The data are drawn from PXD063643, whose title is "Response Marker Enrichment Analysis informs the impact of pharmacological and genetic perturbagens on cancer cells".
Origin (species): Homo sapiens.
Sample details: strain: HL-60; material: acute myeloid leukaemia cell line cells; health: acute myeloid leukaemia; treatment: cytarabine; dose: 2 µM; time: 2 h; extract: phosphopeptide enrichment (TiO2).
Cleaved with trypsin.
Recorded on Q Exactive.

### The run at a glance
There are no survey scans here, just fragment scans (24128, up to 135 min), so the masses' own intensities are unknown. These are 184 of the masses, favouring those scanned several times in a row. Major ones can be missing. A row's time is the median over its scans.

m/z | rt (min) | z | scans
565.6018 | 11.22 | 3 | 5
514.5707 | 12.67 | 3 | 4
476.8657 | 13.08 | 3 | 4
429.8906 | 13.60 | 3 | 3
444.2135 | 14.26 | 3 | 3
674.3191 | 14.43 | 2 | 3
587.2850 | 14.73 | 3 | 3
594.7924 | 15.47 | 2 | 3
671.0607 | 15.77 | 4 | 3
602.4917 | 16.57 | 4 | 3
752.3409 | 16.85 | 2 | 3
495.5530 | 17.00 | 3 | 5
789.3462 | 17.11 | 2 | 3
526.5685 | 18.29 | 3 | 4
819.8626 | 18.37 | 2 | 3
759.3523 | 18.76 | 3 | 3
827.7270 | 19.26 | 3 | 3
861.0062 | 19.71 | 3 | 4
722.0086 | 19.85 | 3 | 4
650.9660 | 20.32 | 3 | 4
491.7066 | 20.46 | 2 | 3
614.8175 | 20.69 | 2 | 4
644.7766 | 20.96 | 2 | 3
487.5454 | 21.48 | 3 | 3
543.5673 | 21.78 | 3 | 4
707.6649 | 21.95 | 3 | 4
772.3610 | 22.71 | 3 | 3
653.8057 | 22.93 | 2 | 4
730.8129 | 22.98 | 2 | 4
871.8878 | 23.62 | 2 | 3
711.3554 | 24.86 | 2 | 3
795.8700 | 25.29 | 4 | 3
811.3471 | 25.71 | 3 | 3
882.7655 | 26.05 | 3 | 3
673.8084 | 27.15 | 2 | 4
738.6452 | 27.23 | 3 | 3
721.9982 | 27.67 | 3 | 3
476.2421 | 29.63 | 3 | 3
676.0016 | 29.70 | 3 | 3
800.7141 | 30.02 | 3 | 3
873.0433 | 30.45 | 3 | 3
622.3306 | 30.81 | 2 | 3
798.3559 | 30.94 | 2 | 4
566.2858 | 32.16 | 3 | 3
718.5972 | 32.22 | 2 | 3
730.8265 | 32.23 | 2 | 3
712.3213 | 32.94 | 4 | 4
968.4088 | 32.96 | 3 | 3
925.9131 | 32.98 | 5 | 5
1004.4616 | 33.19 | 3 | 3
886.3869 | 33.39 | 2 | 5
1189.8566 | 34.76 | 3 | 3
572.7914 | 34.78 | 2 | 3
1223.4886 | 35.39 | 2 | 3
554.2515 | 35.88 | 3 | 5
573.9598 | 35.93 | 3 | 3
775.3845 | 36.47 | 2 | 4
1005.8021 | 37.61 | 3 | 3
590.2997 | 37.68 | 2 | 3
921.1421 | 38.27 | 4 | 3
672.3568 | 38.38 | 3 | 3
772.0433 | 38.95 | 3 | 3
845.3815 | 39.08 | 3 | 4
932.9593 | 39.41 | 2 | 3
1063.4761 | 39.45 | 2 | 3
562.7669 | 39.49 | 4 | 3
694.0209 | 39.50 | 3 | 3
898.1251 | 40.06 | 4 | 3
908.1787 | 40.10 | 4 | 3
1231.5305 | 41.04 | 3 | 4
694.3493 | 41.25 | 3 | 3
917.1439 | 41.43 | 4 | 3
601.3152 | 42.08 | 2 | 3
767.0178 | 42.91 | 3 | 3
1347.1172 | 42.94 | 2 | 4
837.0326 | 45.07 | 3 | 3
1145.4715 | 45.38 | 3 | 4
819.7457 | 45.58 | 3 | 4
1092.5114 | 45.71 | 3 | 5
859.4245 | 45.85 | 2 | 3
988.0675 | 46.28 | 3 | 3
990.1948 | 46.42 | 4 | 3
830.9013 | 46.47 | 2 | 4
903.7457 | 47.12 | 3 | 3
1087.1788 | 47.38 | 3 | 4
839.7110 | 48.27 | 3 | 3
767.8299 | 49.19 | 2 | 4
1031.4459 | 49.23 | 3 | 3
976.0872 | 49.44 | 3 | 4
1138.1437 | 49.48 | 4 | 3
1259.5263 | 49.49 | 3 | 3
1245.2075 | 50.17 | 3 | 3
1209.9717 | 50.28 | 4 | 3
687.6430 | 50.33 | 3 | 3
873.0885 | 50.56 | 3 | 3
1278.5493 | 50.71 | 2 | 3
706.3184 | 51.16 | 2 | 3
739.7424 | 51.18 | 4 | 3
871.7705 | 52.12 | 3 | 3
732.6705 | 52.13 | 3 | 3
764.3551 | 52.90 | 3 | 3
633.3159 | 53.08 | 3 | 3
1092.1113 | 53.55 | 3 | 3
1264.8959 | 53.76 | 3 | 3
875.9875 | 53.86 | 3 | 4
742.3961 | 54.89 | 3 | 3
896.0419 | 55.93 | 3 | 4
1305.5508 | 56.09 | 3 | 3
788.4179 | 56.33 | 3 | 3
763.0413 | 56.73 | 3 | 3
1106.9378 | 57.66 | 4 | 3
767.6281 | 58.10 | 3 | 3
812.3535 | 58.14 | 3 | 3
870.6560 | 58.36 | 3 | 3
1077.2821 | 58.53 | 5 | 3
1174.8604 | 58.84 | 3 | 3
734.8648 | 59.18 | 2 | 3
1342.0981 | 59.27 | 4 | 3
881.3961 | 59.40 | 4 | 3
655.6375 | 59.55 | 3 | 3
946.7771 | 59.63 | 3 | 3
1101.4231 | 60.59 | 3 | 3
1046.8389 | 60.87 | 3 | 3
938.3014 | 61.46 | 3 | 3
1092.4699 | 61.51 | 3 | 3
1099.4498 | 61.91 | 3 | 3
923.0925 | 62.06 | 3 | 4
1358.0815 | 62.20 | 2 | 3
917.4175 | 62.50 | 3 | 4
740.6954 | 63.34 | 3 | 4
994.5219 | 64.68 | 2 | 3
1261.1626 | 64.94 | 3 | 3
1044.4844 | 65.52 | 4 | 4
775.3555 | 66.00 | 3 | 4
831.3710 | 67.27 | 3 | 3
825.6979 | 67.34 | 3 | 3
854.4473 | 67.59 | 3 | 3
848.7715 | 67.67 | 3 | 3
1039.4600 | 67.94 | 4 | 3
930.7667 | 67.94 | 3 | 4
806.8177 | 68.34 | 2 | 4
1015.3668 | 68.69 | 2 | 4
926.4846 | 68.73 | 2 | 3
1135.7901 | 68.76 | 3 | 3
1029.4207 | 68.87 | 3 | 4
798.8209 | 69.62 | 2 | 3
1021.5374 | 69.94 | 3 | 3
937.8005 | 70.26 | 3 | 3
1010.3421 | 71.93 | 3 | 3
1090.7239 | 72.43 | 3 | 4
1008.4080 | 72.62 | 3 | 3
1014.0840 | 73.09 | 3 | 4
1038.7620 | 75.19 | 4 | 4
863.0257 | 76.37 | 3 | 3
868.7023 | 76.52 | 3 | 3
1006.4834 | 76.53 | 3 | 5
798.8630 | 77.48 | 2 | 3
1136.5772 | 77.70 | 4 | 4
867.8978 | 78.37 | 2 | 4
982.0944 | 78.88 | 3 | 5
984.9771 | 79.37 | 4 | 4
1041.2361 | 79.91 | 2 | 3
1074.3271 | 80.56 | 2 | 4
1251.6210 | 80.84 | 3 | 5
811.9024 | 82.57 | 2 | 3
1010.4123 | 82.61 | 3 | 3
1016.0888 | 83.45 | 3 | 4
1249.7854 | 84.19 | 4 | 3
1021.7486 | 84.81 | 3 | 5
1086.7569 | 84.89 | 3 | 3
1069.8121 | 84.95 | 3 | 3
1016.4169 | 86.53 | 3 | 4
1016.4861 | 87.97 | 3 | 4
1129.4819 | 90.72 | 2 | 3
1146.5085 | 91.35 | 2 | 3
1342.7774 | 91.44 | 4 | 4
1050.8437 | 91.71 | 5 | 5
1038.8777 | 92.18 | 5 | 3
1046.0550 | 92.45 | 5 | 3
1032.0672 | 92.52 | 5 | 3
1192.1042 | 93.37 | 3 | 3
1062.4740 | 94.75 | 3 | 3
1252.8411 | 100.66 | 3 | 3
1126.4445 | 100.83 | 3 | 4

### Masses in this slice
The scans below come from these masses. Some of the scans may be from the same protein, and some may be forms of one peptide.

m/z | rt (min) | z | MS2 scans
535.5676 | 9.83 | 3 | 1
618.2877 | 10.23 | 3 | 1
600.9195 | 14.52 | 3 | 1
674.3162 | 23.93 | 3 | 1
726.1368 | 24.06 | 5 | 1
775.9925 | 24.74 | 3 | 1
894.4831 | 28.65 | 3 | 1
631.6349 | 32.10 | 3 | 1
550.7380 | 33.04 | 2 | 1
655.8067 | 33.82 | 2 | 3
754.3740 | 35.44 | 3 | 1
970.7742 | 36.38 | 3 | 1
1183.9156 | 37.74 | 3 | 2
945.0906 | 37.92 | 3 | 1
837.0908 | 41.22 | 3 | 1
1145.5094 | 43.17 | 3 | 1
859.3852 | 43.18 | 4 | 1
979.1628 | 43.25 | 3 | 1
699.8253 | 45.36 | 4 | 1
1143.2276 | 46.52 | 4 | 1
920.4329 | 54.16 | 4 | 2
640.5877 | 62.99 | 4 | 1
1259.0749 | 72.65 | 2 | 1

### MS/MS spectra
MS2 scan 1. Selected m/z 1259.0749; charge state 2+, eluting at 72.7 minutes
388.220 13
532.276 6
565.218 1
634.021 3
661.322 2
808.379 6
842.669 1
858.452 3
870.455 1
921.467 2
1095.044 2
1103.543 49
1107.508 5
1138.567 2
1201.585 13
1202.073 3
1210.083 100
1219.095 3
What each peak is: {"388.220": "y(4)", "532.276": "y(6)", "661.322": "y(7)", "808.379": "y(8)", "921.467": "y(9)", "1103.543": "y(20) 2+", "565.218": "b(5)", "1095.044": "y(20)-NH3 2+", "1107.508": "b(11)-H3PO4", "1210.083": "precursor-H3PO4 2+"}
Leading candidate: SGS(ph)PRPTEPTDFLMLFEGSPSGK
Posterior probability: 70%
Other candidates: S(ph)GSPRPTEPTDFLMLFEGSPSGK (15%); none of these (15%)
Source protein: Centrosomal protein of 131 kDa (CEP131, Q9UPN4)

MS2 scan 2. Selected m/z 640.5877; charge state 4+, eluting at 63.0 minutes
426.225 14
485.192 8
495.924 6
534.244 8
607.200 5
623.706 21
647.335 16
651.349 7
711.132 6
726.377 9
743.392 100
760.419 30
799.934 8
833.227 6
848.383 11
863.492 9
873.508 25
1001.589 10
What each peak is: {"534.244": "y(4)", "647.335": "y(5)", "760.419": "y(6)", "873.508": "y(7)", "1001.589": "y(8)", "743.392": "y(12) 2+", "495.924": "y(12) 3+", "799.934": "y(13) 2+", "848.383": "b(7)", "651.349": "b(6)-H3PO4", "863.492": "b(8)-H3PO4"}
Leading candidate: KDS(ph)IPQVLLPEEEKLIIEETR
Posterior probability: 90%
Source protein: Rho guanine nucleotide exchange factor 6 (ARHGEF6, Q15052)

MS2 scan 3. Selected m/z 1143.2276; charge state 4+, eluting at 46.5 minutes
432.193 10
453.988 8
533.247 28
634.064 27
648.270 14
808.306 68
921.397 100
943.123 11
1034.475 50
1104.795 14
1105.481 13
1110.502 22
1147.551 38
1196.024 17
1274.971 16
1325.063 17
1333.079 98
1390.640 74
What each peak is: {"533.247": "y(4)", "648.270": "y(5)", "808.306": "y(6)", "921.397": "y(7)", "1034.475": "y(8)", "1147.551": "y(9)", "1390.640": "y(12)", "1333.079": "b(23)-H3PO4 2+"}
Leading candidate: KKGEEEVT(ph)AVDGYETDHQDYC(cam)EVC(cam)QQGGEIILC(cam)DTC(cam)PR with an M+1 precursor
Posterior probability: 20%
Other candidates: KKGEEEVTAVDGYET(ph)DHQDYC(cam)EVC(cam)QQGGEIILC(cam)DTC(cam)PR with an M+1 precursor (20%); KKGEEEVTAVDGY(ph)ETDHQDYC(cam)EVC(cam)QQGGEIILC(cam)DTC(cam)PR with an M+1 precursor (10%); KKGEEEVTAVDGYETDHQDY(ph)C(cam)EVC(cam)QQGGEIILC(cam)DTC(cam)PR with an M+1 precursor (10%); none of these (40%)
Source protein: Chromodomain-helicase-DNA-binding protein 4 (CHD4, Q14839), if the peptide is right

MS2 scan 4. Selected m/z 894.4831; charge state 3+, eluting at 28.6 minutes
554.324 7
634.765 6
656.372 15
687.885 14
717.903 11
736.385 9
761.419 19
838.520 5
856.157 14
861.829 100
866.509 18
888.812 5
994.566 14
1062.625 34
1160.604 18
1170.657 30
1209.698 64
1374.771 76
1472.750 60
What each peak is: {"1160.604": "y(11)", "1472.750": "y(14)", "656.372": "b(5)", "866.509": "b(7)", "994.566": "b(8)", "1209.698": "b(10)", "717.903": "b(12) 2+", "761.419": "b(13) 2+", "554.324": "y(6)-H3PO4", "1062.625": "y(11)-H3PO4", "1374.771": "y(14)-H3PO4", "687.885": "y(14)-H3PO4 2+", "1170.657": "b(22)-H3PO4 2+", "861.829": "precursor-H3PO4 3+", "888.812": "precursor-NH3 3+"}
Leading candidate: RELEKPIQSKPQSPVIQAAAVS(ph)PK
Posterior probability: 90%
Source protein: Brefeldin A-inhibited guanine nucleotide-exchange protein 2 (ARFGEF2, Q9Y6D5)

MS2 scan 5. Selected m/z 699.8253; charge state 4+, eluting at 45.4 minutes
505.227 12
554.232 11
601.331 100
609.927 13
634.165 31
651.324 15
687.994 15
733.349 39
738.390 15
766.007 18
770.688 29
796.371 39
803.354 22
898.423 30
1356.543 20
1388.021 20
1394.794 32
What each peak is: {"601.331": "y(5)", "738.390": "y(6)", "898.423": "y(7)", "733.349": "y(12) 2+", "766.007": "y(19) 3+", "505.227": "y(8)-H2O 2+", "796.371": "y(14)-H3PO4 2+"}
Leading candidate: TGTLQDLIQHGS(ph)PINNEC(cam)HPSLER
Posterior probability: 80%
Other candidates: none of these (20%)
Source protein: Protein TASOR 2 (TASOR2, Q5VWN6), if the peptide is right

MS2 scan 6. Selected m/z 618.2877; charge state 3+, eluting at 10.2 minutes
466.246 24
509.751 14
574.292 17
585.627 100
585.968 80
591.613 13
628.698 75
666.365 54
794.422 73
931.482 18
What each peak is: {"666.365": "y(5)", "794.422": "y(6)", "931.482": "y(7)", "466.246": "y(7) 2+", "585.627": "precursor-H3PO4 3+"}
Leading candidate: RSSLSS(ph)HSHQSQIYR
Posterior probability: 30%
Other candidates: RSSLS(ph)SHSHQSQIYR (20%); RSS(ph)LSSHSHQSQIYR (15%); RS(ph)SLSSHSHQSQIYR (15%); none of these (20%)
Source protein: Protein transport protein Sec16A (SEC16A, O15027), if the peptide is right

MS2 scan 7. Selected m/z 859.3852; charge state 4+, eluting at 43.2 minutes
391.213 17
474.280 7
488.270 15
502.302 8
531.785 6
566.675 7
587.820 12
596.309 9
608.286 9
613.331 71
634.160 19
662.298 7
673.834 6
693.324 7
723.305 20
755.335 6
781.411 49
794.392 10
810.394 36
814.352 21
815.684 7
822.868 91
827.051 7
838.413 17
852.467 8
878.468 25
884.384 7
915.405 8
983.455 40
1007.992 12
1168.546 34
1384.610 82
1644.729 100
What each peak is: {"608.286": "y(5)", "723.305": "y(6)", "983.455": "y(8)", "1168.546": "y(10)", "1384.610": "y(12)", "1644.729": "y(14)", "822.868": "y(14) 2+", "915.405": "y(16) 2+", "613.331": "b(6)", "814.352": "y(14)-NH3 2+", "596.309": "b(6)-NH3", "878.468": "b(9)-H3PO4", "488.270": "b(10)-H3PO4 2+", "531.785": "b(11)-H3PO4 2+"}
Leading candidate: KADVQAPVS(ph)PSETSQANPYSEGQFLDEHHSV
Posterior probability: 85%
Other candidates: none of these (15%)
Source protein: Telomere-associated protein RIF1 (RIF1, Q5UIP0)

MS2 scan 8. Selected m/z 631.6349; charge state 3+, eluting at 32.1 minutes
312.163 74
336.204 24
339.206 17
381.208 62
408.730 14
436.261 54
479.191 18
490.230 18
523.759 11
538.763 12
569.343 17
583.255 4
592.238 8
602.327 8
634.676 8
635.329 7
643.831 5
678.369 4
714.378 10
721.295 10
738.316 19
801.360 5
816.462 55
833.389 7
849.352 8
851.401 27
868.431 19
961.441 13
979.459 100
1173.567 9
What each peak is: {"479.191": "y(4)", "635.329": "b(5)", "851.401": "b(7)", "979.459": "b(8)", "490.230": "b(8) 2+", "538.763": "b(9) 2+", "1173.567": "b(10)", "643.831": "b(11) 2+", "381.208": "y(4)-H3PO4", "816.462": "y(8)-H3PO4", "833.389": "b(7)-H2O", "961.441": "b(8)-H2O", "339.206": "internal PLQ"}
Leading candidate: LQQQHSEQPPLQPS(ph)PV
Posterior probability: 90%
Source protein: Torsin-1A-interacting protein 1 (TOR1AIP1, Q5JTV8)

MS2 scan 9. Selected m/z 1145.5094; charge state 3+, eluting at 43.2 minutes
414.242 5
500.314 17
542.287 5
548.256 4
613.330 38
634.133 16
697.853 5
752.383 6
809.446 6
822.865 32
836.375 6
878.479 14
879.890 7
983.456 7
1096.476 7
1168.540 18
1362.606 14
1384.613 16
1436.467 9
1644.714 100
The same neutral mass as scan 7, at another charge and at about the same time. Shared peaks include that scan's b(6), y(8), y(10), y(12), y(14) and y(14) 2+.
What each peak is: {"836.375": "y(7)", "983.456": "y(8)", "1168.540": "y(10)", "1384.613": "y(12)", "1644.714": "y(14)", "822.865": "y(14) 2+", "879.890": "y(15) 2+", "414.242": "b(4)", "542.287": "b(5)", "613.330": "b(6)", "809.446": "b(8)", "1362.606": "y(25)-H3PO4 2+", "878.479": "b(9)-H3PO4"}
Leading candidate: KADVQAPVS(ph)PSETSQANPYSEGQFLDEHHSV
Posterior probability: 70%
Other candidates: KADVQAPVSPSETS(ph)QANPYSEGQFLDEHHSV (5%); KADVQAPVSPS(ph)ETSQANPYSEGQFLDEHHSV (5%); none of these (20%)
Source protein: Telomere-associated protein RIF1 (RIF1, Q5UIP0)

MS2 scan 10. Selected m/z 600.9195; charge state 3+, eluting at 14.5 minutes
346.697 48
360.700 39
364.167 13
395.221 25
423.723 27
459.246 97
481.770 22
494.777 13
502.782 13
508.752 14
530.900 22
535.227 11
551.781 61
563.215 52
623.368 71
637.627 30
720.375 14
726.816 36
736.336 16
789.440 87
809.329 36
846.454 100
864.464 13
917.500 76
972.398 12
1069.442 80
What each peak is: {"364.167": "y(3)", "809.329": "y(7)", "972.398": "y(8)", "1069.442": "y(9)", "535.227": "y(9) 2+", "726.816": "y(13)-H3PO4 2+"}
Leading candidate: IHS(ph)GEKPYGC(cam)VEC(cam)GK
Posterior probability: 90%
Source protein: Zinc finger protein 24 (ZNF24, P17028)

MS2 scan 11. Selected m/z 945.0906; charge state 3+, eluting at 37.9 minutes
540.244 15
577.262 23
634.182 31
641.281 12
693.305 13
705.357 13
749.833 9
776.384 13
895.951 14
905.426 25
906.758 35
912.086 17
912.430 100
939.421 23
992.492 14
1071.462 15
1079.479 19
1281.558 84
What each peak is: {"577.262": "y(5)", "705.357": "y(6)", "776.384": "y(7)", "905.426": "y(8)", "1079.479": "y(10)", "540.244": "y(10) 2+", "1281.558": "y(12)", "641.281": "y(12) 2+", "693.305": "b(6)", "912.430": "precursor-H3PO4 3+", "939.421": "precursor-NH3 3+"}
Leading candidate: RAS(ph)QGLLSSIENSESDSSEAKEEGSR
Posterior probability: 75%
Other candidates: RASQGLLS(ph)SIENSESDSSEAKEEGSR (5%); RASQGLLSS(ph)IENSESDSSEAKEEGSR (5%); none of these (15%)
Source protein: Telomere-associated protein RIF1 (RIF1, Q5UIP0)

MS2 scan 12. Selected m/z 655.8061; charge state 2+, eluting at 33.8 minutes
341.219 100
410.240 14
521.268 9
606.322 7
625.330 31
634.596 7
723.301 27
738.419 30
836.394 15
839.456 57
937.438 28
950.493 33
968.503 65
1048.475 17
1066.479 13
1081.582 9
What each peak is: {"341.219": "y(3)", "723.301": "y(6)", "836.394": "y(7)", "937.438": "y(8)", "1066.479": "y(9)", "410.240": "y(4)-H3PO4", "625.330": "y(6)-H3PO4", "738.419": "y(7)-H3PO4", "839.456": "y(8)-H3PO4", "968.503": "y(9)-H3PO4", "1048.475": "y(9)-H2O", "1081.582": "y(10)-H3PO4"}
Leading candidate: MLETLSQS(ph)PPK
Posterior probability: 90%
Other candidates: MLETLS(ph)QSPPK (5%)
Source protein: Poly(rC)-binding protein 2 (PCBP2, Q15366)

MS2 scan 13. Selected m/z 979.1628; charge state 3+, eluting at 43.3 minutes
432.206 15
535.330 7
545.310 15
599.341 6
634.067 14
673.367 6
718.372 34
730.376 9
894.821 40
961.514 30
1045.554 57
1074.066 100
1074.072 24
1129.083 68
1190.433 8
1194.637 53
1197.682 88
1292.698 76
What each peak is: {"718.372": "y(6)", "1197.682": "y(11)", "599.341": "y(11) 2+", "961.514": "y(18) 2+", "1045.554": "y(20) 2+", "1074.066": "y(21) 2+", "1194.637": "y(23) 2+", "1292.698": "y(25) 2+", "1129.083": "y(22)-H2O 2+"}
Leading candidate: SS(ph)PPVLQGPAPAGFSQHPGLLVPHTHAR
Posterior probability: 75%
Other candidates: S(ph)SPPVLQGPAPAGFSQHPGLLVPHTHAR (15%)
Source protein: Protein transport protein Sec16A (SEC16A, O15027)

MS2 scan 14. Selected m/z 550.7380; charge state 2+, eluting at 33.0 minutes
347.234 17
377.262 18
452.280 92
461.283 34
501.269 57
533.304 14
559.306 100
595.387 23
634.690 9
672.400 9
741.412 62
What each peak is: {"347.234": "y(3)", "559.306": "y(5)", "672.400": "y(6)", "741.412": "y(7)-H3PO4"}
Leading candidate: TC(cam)S(ph)LPDLSK
Posterior probability: 85%
Other candidates: T(ph)C(cam)SLPDLSK (15%)
Source protein: Serine/threonine-protein kinase Nek1 (NEK1, Q96PY6)

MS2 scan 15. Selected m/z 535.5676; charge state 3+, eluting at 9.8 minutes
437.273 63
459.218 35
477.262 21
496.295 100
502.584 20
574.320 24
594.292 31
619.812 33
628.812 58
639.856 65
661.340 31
What each peak is: {"477.262": "y(4)", "574.320": "y(5)", "661.340": "y(6)", "594.292": "y(11) 2+", "628.812": "y(12)-H3PO4 2+"}
Leading candidate: SYS(ph)PDGKESPSDKK
Posterior probability: 85%
Other candidates: none of these (15%)
Source protein: Matrin-3 (MATR3, P43243)

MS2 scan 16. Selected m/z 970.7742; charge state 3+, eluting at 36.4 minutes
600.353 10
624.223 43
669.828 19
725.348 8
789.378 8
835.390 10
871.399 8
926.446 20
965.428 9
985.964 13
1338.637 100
What each peak is: {"789.378": "y(8)", "926.446": "y(9)", "1338.637": "y(13)", "669.828": "y(13) 2+", "835.390": "y(16) 2+", "725.348": "y(14)-H2O 2+"}
Leading candidate: TQSGSSLS(ph)LASAATTEPESVHSGGTPSQR
Posterior probability: 10%
Other candidates: TQSGSS(ph)LSLASAATTEPESVHSGGTPSQR (10%); TQSGSSLSLAS(ph)AATTEPESVHSGGTPSQR (10%); TQS(ph)GSSLSLASAATTEPESVHSGGTPSQR (10%); none of these (60%)
Source protein: Calmodulin-regulated spectrin-associated protein 1 (CAMSAP1, Q5T5Y3), if the peptide is right

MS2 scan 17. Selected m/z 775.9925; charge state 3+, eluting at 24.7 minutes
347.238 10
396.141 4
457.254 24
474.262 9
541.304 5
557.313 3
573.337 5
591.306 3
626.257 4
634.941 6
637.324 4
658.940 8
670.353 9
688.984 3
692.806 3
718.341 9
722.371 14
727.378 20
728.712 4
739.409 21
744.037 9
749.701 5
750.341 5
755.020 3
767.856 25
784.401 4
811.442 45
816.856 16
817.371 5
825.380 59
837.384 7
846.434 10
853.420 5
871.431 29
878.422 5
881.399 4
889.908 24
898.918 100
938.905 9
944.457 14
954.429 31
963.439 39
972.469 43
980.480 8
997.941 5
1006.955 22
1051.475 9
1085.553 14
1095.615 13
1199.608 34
What each peak is: {"541.304": "y(5)", "670.353": "y(6)", "784.401": "y(7)", "871.431": "y(8)", "972.469": "y(9)", "1085.553": "y(10)", "1199.608": "y(11)", "816.856": "y(14) 2+", "853.420": "y(8)-H2O", "591.306": "y(11)-H2O 2+", "767.856": "y(14)-H3PO4 2+", "825.380": "y(15)-H3PO4 2+", "898.918": "y(16)-H3PO4 2+", "938.905": "y(16)-H2O 2+", "963.439": "y(17)-H3PO4 2+", "1006.955": "y(18)-H3PO4 2+"}
Leading candidate: AGSSEFDS(ph)EHNLTSNEGHSLK
Posterior probability: 99%
Source protein: RAS protein activator like-3 (RASAL3, Q86YV0)

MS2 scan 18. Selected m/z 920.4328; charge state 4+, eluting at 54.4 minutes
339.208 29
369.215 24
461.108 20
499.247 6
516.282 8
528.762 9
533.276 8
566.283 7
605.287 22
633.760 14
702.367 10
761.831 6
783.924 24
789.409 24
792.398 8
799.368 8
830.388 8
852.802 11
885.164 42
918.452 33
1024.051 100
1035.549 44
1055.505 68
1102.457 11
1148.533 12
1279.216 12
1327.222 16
What each peak is: {"702.367": "y(5)", "789.409": "y(6)", "918.452": "y(7)", "1055.505": "y(8)", "605.287": "b(5)", "830.388": "b(7)", "339.208": "b(3)-H3PO4"}
Leading candidate: RLS(ph)PAPQLGPSSDAHTSYYSESLVHESWFPPR
Posterior probability: 60%
Other candidates: none of these (40%)
Source protein: SUN domain-containing protein 2 (SUN2, Q9UH99), if the peptide is right

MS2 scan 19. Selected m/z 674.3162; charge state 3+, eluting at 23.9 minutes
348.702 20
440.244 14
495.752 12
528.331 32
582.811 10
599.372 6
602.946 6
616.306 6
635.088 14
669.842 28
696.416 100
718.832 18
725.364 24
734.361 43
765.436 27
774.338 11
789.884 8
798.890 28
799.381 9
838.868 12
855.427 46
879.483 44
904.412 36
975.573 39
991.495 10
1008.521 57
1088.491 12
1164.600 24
What each peak is: {"528.331": "y(5)", "599.372": "y(6)", "696.416": "y(7)", "718.832": "y(14) 2+", "904.412": "y(17) 2+", "765.436": "y(8)-H3PO4", "879.483": "y(9)-H3PO4", "440.244": "y(9)-H3PO4 2+", "1008.521": "y(10)-H3PO4", "1088.491": "y(10)-H2O", "1164.600": "y(12)-H3PO4", "582.811": "y(12)-H3PO4 2+", "669.842": "y(14)-H3PO4 2+", "734.361": "y(15)-H3PO4 2+", "774.338": "y(15)-H2O 2+", "798.890": "y(16)-H3PO4 2+", "838.868": "y(16)-H2O 2+", "855.427": "y(17)-H3PO4 2+"}
Leading candidate: VNLEESSGVENS(ph)PAGARPK
Posterior probability: 99%
Source protein: Sec1 family domain-containing protein 1 (SCFD1, Q8WVM8)

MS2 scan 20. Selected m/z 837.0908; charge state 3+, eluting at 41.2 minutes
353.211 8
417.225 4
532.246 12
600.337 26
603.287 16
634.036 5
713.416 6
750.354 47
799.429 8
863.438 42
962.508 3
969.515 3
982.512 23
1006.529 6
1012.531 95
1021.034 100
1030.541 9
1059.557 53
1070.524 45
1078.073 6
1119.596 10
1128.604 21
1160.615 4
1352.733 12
What each peak is: {"532.246": "y(5)", "603.287": "y(6)", "750.354": "y(7)", "863.438": "y(8)", "962.508": "y(9)", "1059.557": "y(10)", "1021.034": "y(19)-H3PO4 2+", "1352.733": "b(13)-H3PO4", "417.225": "internal PYR"}
Leading candidate: GVTIPYRPKPSSS(ph)PVIFAGGQDR
Posterior probability: 65%
Other candidates: GVTIPYRPKPS(ph)SSPVIFAGGQDR (10%); GVTIPYRPKPSS(ph)SPVIFAGGQDR (10%)
Source protein: Poly(rC)-binding protein 2 (PCBP2, Q15366)

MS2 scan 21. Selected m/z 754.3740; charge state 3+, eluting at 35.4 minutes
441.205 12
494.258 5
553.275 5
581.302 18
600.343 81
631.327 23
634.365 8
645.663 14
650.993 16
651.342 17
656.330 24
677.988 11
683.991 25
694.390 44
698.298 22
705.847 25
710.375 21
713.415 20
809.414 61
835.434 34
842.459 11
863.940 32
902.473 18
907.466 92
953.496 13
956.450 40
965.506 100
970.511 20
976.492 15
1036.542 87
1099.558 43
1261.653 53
What each peak is: {"581.302": "y(5)", "694.390": "y(6)", "809.414": "y(7)", "965.506": "y(9)", "1036.542": "y(10)", "1261.653": "y(12)", "631.327": "y(12) 2+", "956.450": "y(19) 2+", "863.940": "y(18)-H3PO4 2+", "907.466": "y(19)-H3PO4 2+", "835.434": "b(18)-H3PO4 2+"}
Leading candidate: LVHSGPGKGS(ph)PQAGVDLSFATR
Posterior probability: 90%
Source protein: Beta-1-syntrophin (SNTB1, Q13884)

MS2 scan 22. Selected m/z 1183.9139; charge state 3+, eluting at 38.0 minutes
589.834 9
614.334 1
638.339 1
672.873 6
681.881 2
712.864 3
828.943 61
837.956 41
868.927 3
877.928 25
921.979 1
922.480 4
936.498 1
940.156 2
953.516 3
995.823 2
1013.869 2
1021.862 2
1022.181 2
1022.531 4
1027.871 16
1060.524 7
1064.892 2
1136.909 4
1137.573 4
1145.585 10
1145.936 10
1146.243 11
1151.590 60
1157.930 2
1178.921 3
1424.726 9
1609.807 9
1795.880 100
What each peak is: {"614.334": "y(5)", "953.516": "y(8)", "589.834": "y(10) 2+", "877.928": "y(15) 2+", "1609.807": "b(15)", "1795.880": "b(17)", "672.873": "y(12)-H3PO4 2+", "828.943": "y(15)-H3PO4 2+", "868.927": "y(15)-H2O 2+", "921.979": "y(17)-H3PO4 2+"}
Leading candidate: WGQPPSPTPVPRPPDADPNTPS(ph)PKPLEGRPER
Posterior probability: 40%
Other candidates: WGQPPSPTPVPRPPDADPNT(ph)PSPKPLEGRPER (15%); none of these (45%)
Source protein: Chromodomain-helicase-DNA-binding protein 4 (CHD4, Q14839), if the peptide is right

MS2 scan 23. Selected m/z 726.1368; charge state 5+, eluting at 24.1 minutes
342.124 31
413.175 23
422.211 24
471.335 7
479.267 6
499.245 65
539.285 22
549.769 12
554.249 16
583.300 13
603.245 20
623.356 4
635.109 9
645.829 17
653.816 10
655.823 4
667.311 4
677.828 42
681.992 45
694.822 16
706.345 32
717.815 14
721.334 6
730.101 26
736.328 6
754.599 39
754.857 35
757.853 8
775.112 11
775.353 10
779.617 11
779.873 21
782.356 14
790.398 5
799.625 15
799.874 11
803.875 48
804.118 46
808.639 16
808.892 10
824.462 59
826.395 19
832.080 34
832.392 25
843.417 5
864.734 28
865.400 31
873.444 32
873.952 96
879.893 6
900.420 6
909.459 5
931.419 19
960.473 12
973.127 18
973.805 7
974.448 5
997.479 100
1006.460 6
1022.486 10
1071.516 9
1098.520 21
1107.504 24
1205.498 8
What each peak is: {"706.345": "y(8)", "843.417": "y(9)", "422.211": "y(9) 2+", "900.420": "y(10)", "997.479": "y(11)", "499.245": "y(11) 2+", "1098.520": "y(12)", "549.769": "y(12) 2+", "653.816": "y(14) 2+", "1022.486": "y(22) 2+", "681.992": "y(22) 3+", "974.448": "b(29) 3+", "826.395": "y(9)-NH3"}
Leading candidate: IWDPT(ph)PSHTPAGAATPGRGDTPGHATPGHGGATSSAR
Posterior probability: 25%
Other candidates: IWDPTPSHT(ph)PAGAATPGRGDTPGHATPGHGGATSSAR (20%); IWDPTPS(ph)HTPAGAATPGRGDTPGHATPGHGGATSSAR (5%); IWDPTPSHTPAGAAT(ph)PGRGDTPGHATPGHGGATSSAR (5%); none of these (45%)
Source protein: Splicing factor 3B subunit 1 (SF3B1, O75533), if the peptide is right

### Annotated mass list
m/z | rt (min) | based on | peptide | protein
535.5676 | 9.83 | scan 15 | SYS(ph)PDGKESPSDKK | MATR3
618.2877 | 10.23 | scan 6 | RSSLSS(ph)HSHQSQIYR (only a guess) | SEC16A, if the peptide is right
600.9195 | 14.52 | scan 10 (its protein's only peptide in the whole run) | IHS(ph)GEKPYGC(cam)VEC(cam)GK | ZNF24 (rests on one peptide)
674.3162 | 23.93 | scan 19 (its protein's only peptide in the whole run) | VNLEESSGVENS(ph)PAGARPK | SCFD1 (rests on one peptide)
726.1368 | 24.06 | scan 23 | IWDPT(ph)PSHTPAGAATPGRGDTPGHATPGHGGATSSAR (only a guess) | SF3B1, if the peptide is right
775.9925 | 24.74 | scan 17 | AGSSEFDS(ph)EHNLTSNEGHSLK | RASAL3
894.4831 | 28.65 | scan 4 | RELEKPIQSKPQSPVIQAAAVS(ph)PK | ARFGEF2
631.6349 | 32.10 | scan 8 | LQQQHSEQPPLQPS(ph)PV | TOR1AIP1
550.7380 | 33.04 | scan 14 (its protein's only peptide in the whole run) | TC(cam)S(ph)LPDLSK (site uncertain) | NEK1 (rests on one peptide)
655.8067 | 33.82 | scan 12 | MLETLSQS(ph)PPK (site uncertain) | PCBP2
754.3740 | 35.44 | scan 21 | LVHSGPGKGS(ph)PQAGVDLSFATR | SNTB1
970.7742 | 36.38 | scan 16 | TQSGSSLS(ph)LASAATTEPESVHSGGTPSQR (only a guess) | CAMSAP1, if the peptide is right
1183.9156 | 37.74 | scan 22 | WGQPPSPTPVPRPPDADPNTPS(ph)PKPLEGRPER (only a guess) | CHD4, if the peptide is right
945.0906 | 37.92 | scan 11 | RAS(ph)QGLLSSIENSESDSSEAKEEGSR (site uncertain) | RIF1
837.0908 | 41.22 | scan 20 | GVTIPYRPKPSSS(ph)PVIFAGGQDR (site uncertain) | PCBP2
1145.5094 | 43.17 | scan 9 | KADVQAPVS(ph)PSETSQANPYSEGQFLDEHHSV (site uncertain) | RIF1
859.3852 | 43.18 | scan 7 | KADVQAPVS(ph)PSETSQANPYSEGQFLDEHHSV | RIF1
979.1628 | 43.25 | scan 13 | SS(ph)PPVLQGPAPAGFSQHPGLLVPHTHAR (site uncertain) | SEC16A
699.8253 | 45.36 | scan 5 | TGTLQDLIQHGS(ph)PINNEC(cam)HPSLER (uncertain) | TASOR2, if the peptide is right
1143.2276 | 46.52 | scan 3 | KKGEEEVT(ph)AVDGYETDHQDYC(cam)EVC(cam)QQGGEIILC(cam)DTC(cam)PR with an M+1 precursor (only a guess) | CHD4, if the peptide is right
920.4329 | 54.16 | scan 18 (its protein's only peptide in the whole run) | RLS(ph)PAPQLGPSSDAHTSYYSESLVHESWFPPR (uncertain) | SUN2, if the peptide is right (rests on one peptide)
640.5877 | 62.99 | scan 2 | KDS(ph)IPQVLLPEEEKLIIEETR | ARHGEF6
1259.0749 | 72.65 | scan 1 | SGS(ph)PRPTEPTDFLMLFEGSPSGK (site uncertain) | CEP131

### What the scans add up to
- Scans 7, 9 and 11: 2 peptides of Telomere-associated protein RIF1 (RIF1, Q5UIP0). These scans cover residues 1540-1565 and 1764-1794 of its 2472 residues.
- Scans 12 and 20: 2 peptides of Poly(rC)-binding protein 2 (PCBP2, Q15366). These scans cover residues 166-199 of its 365 residues.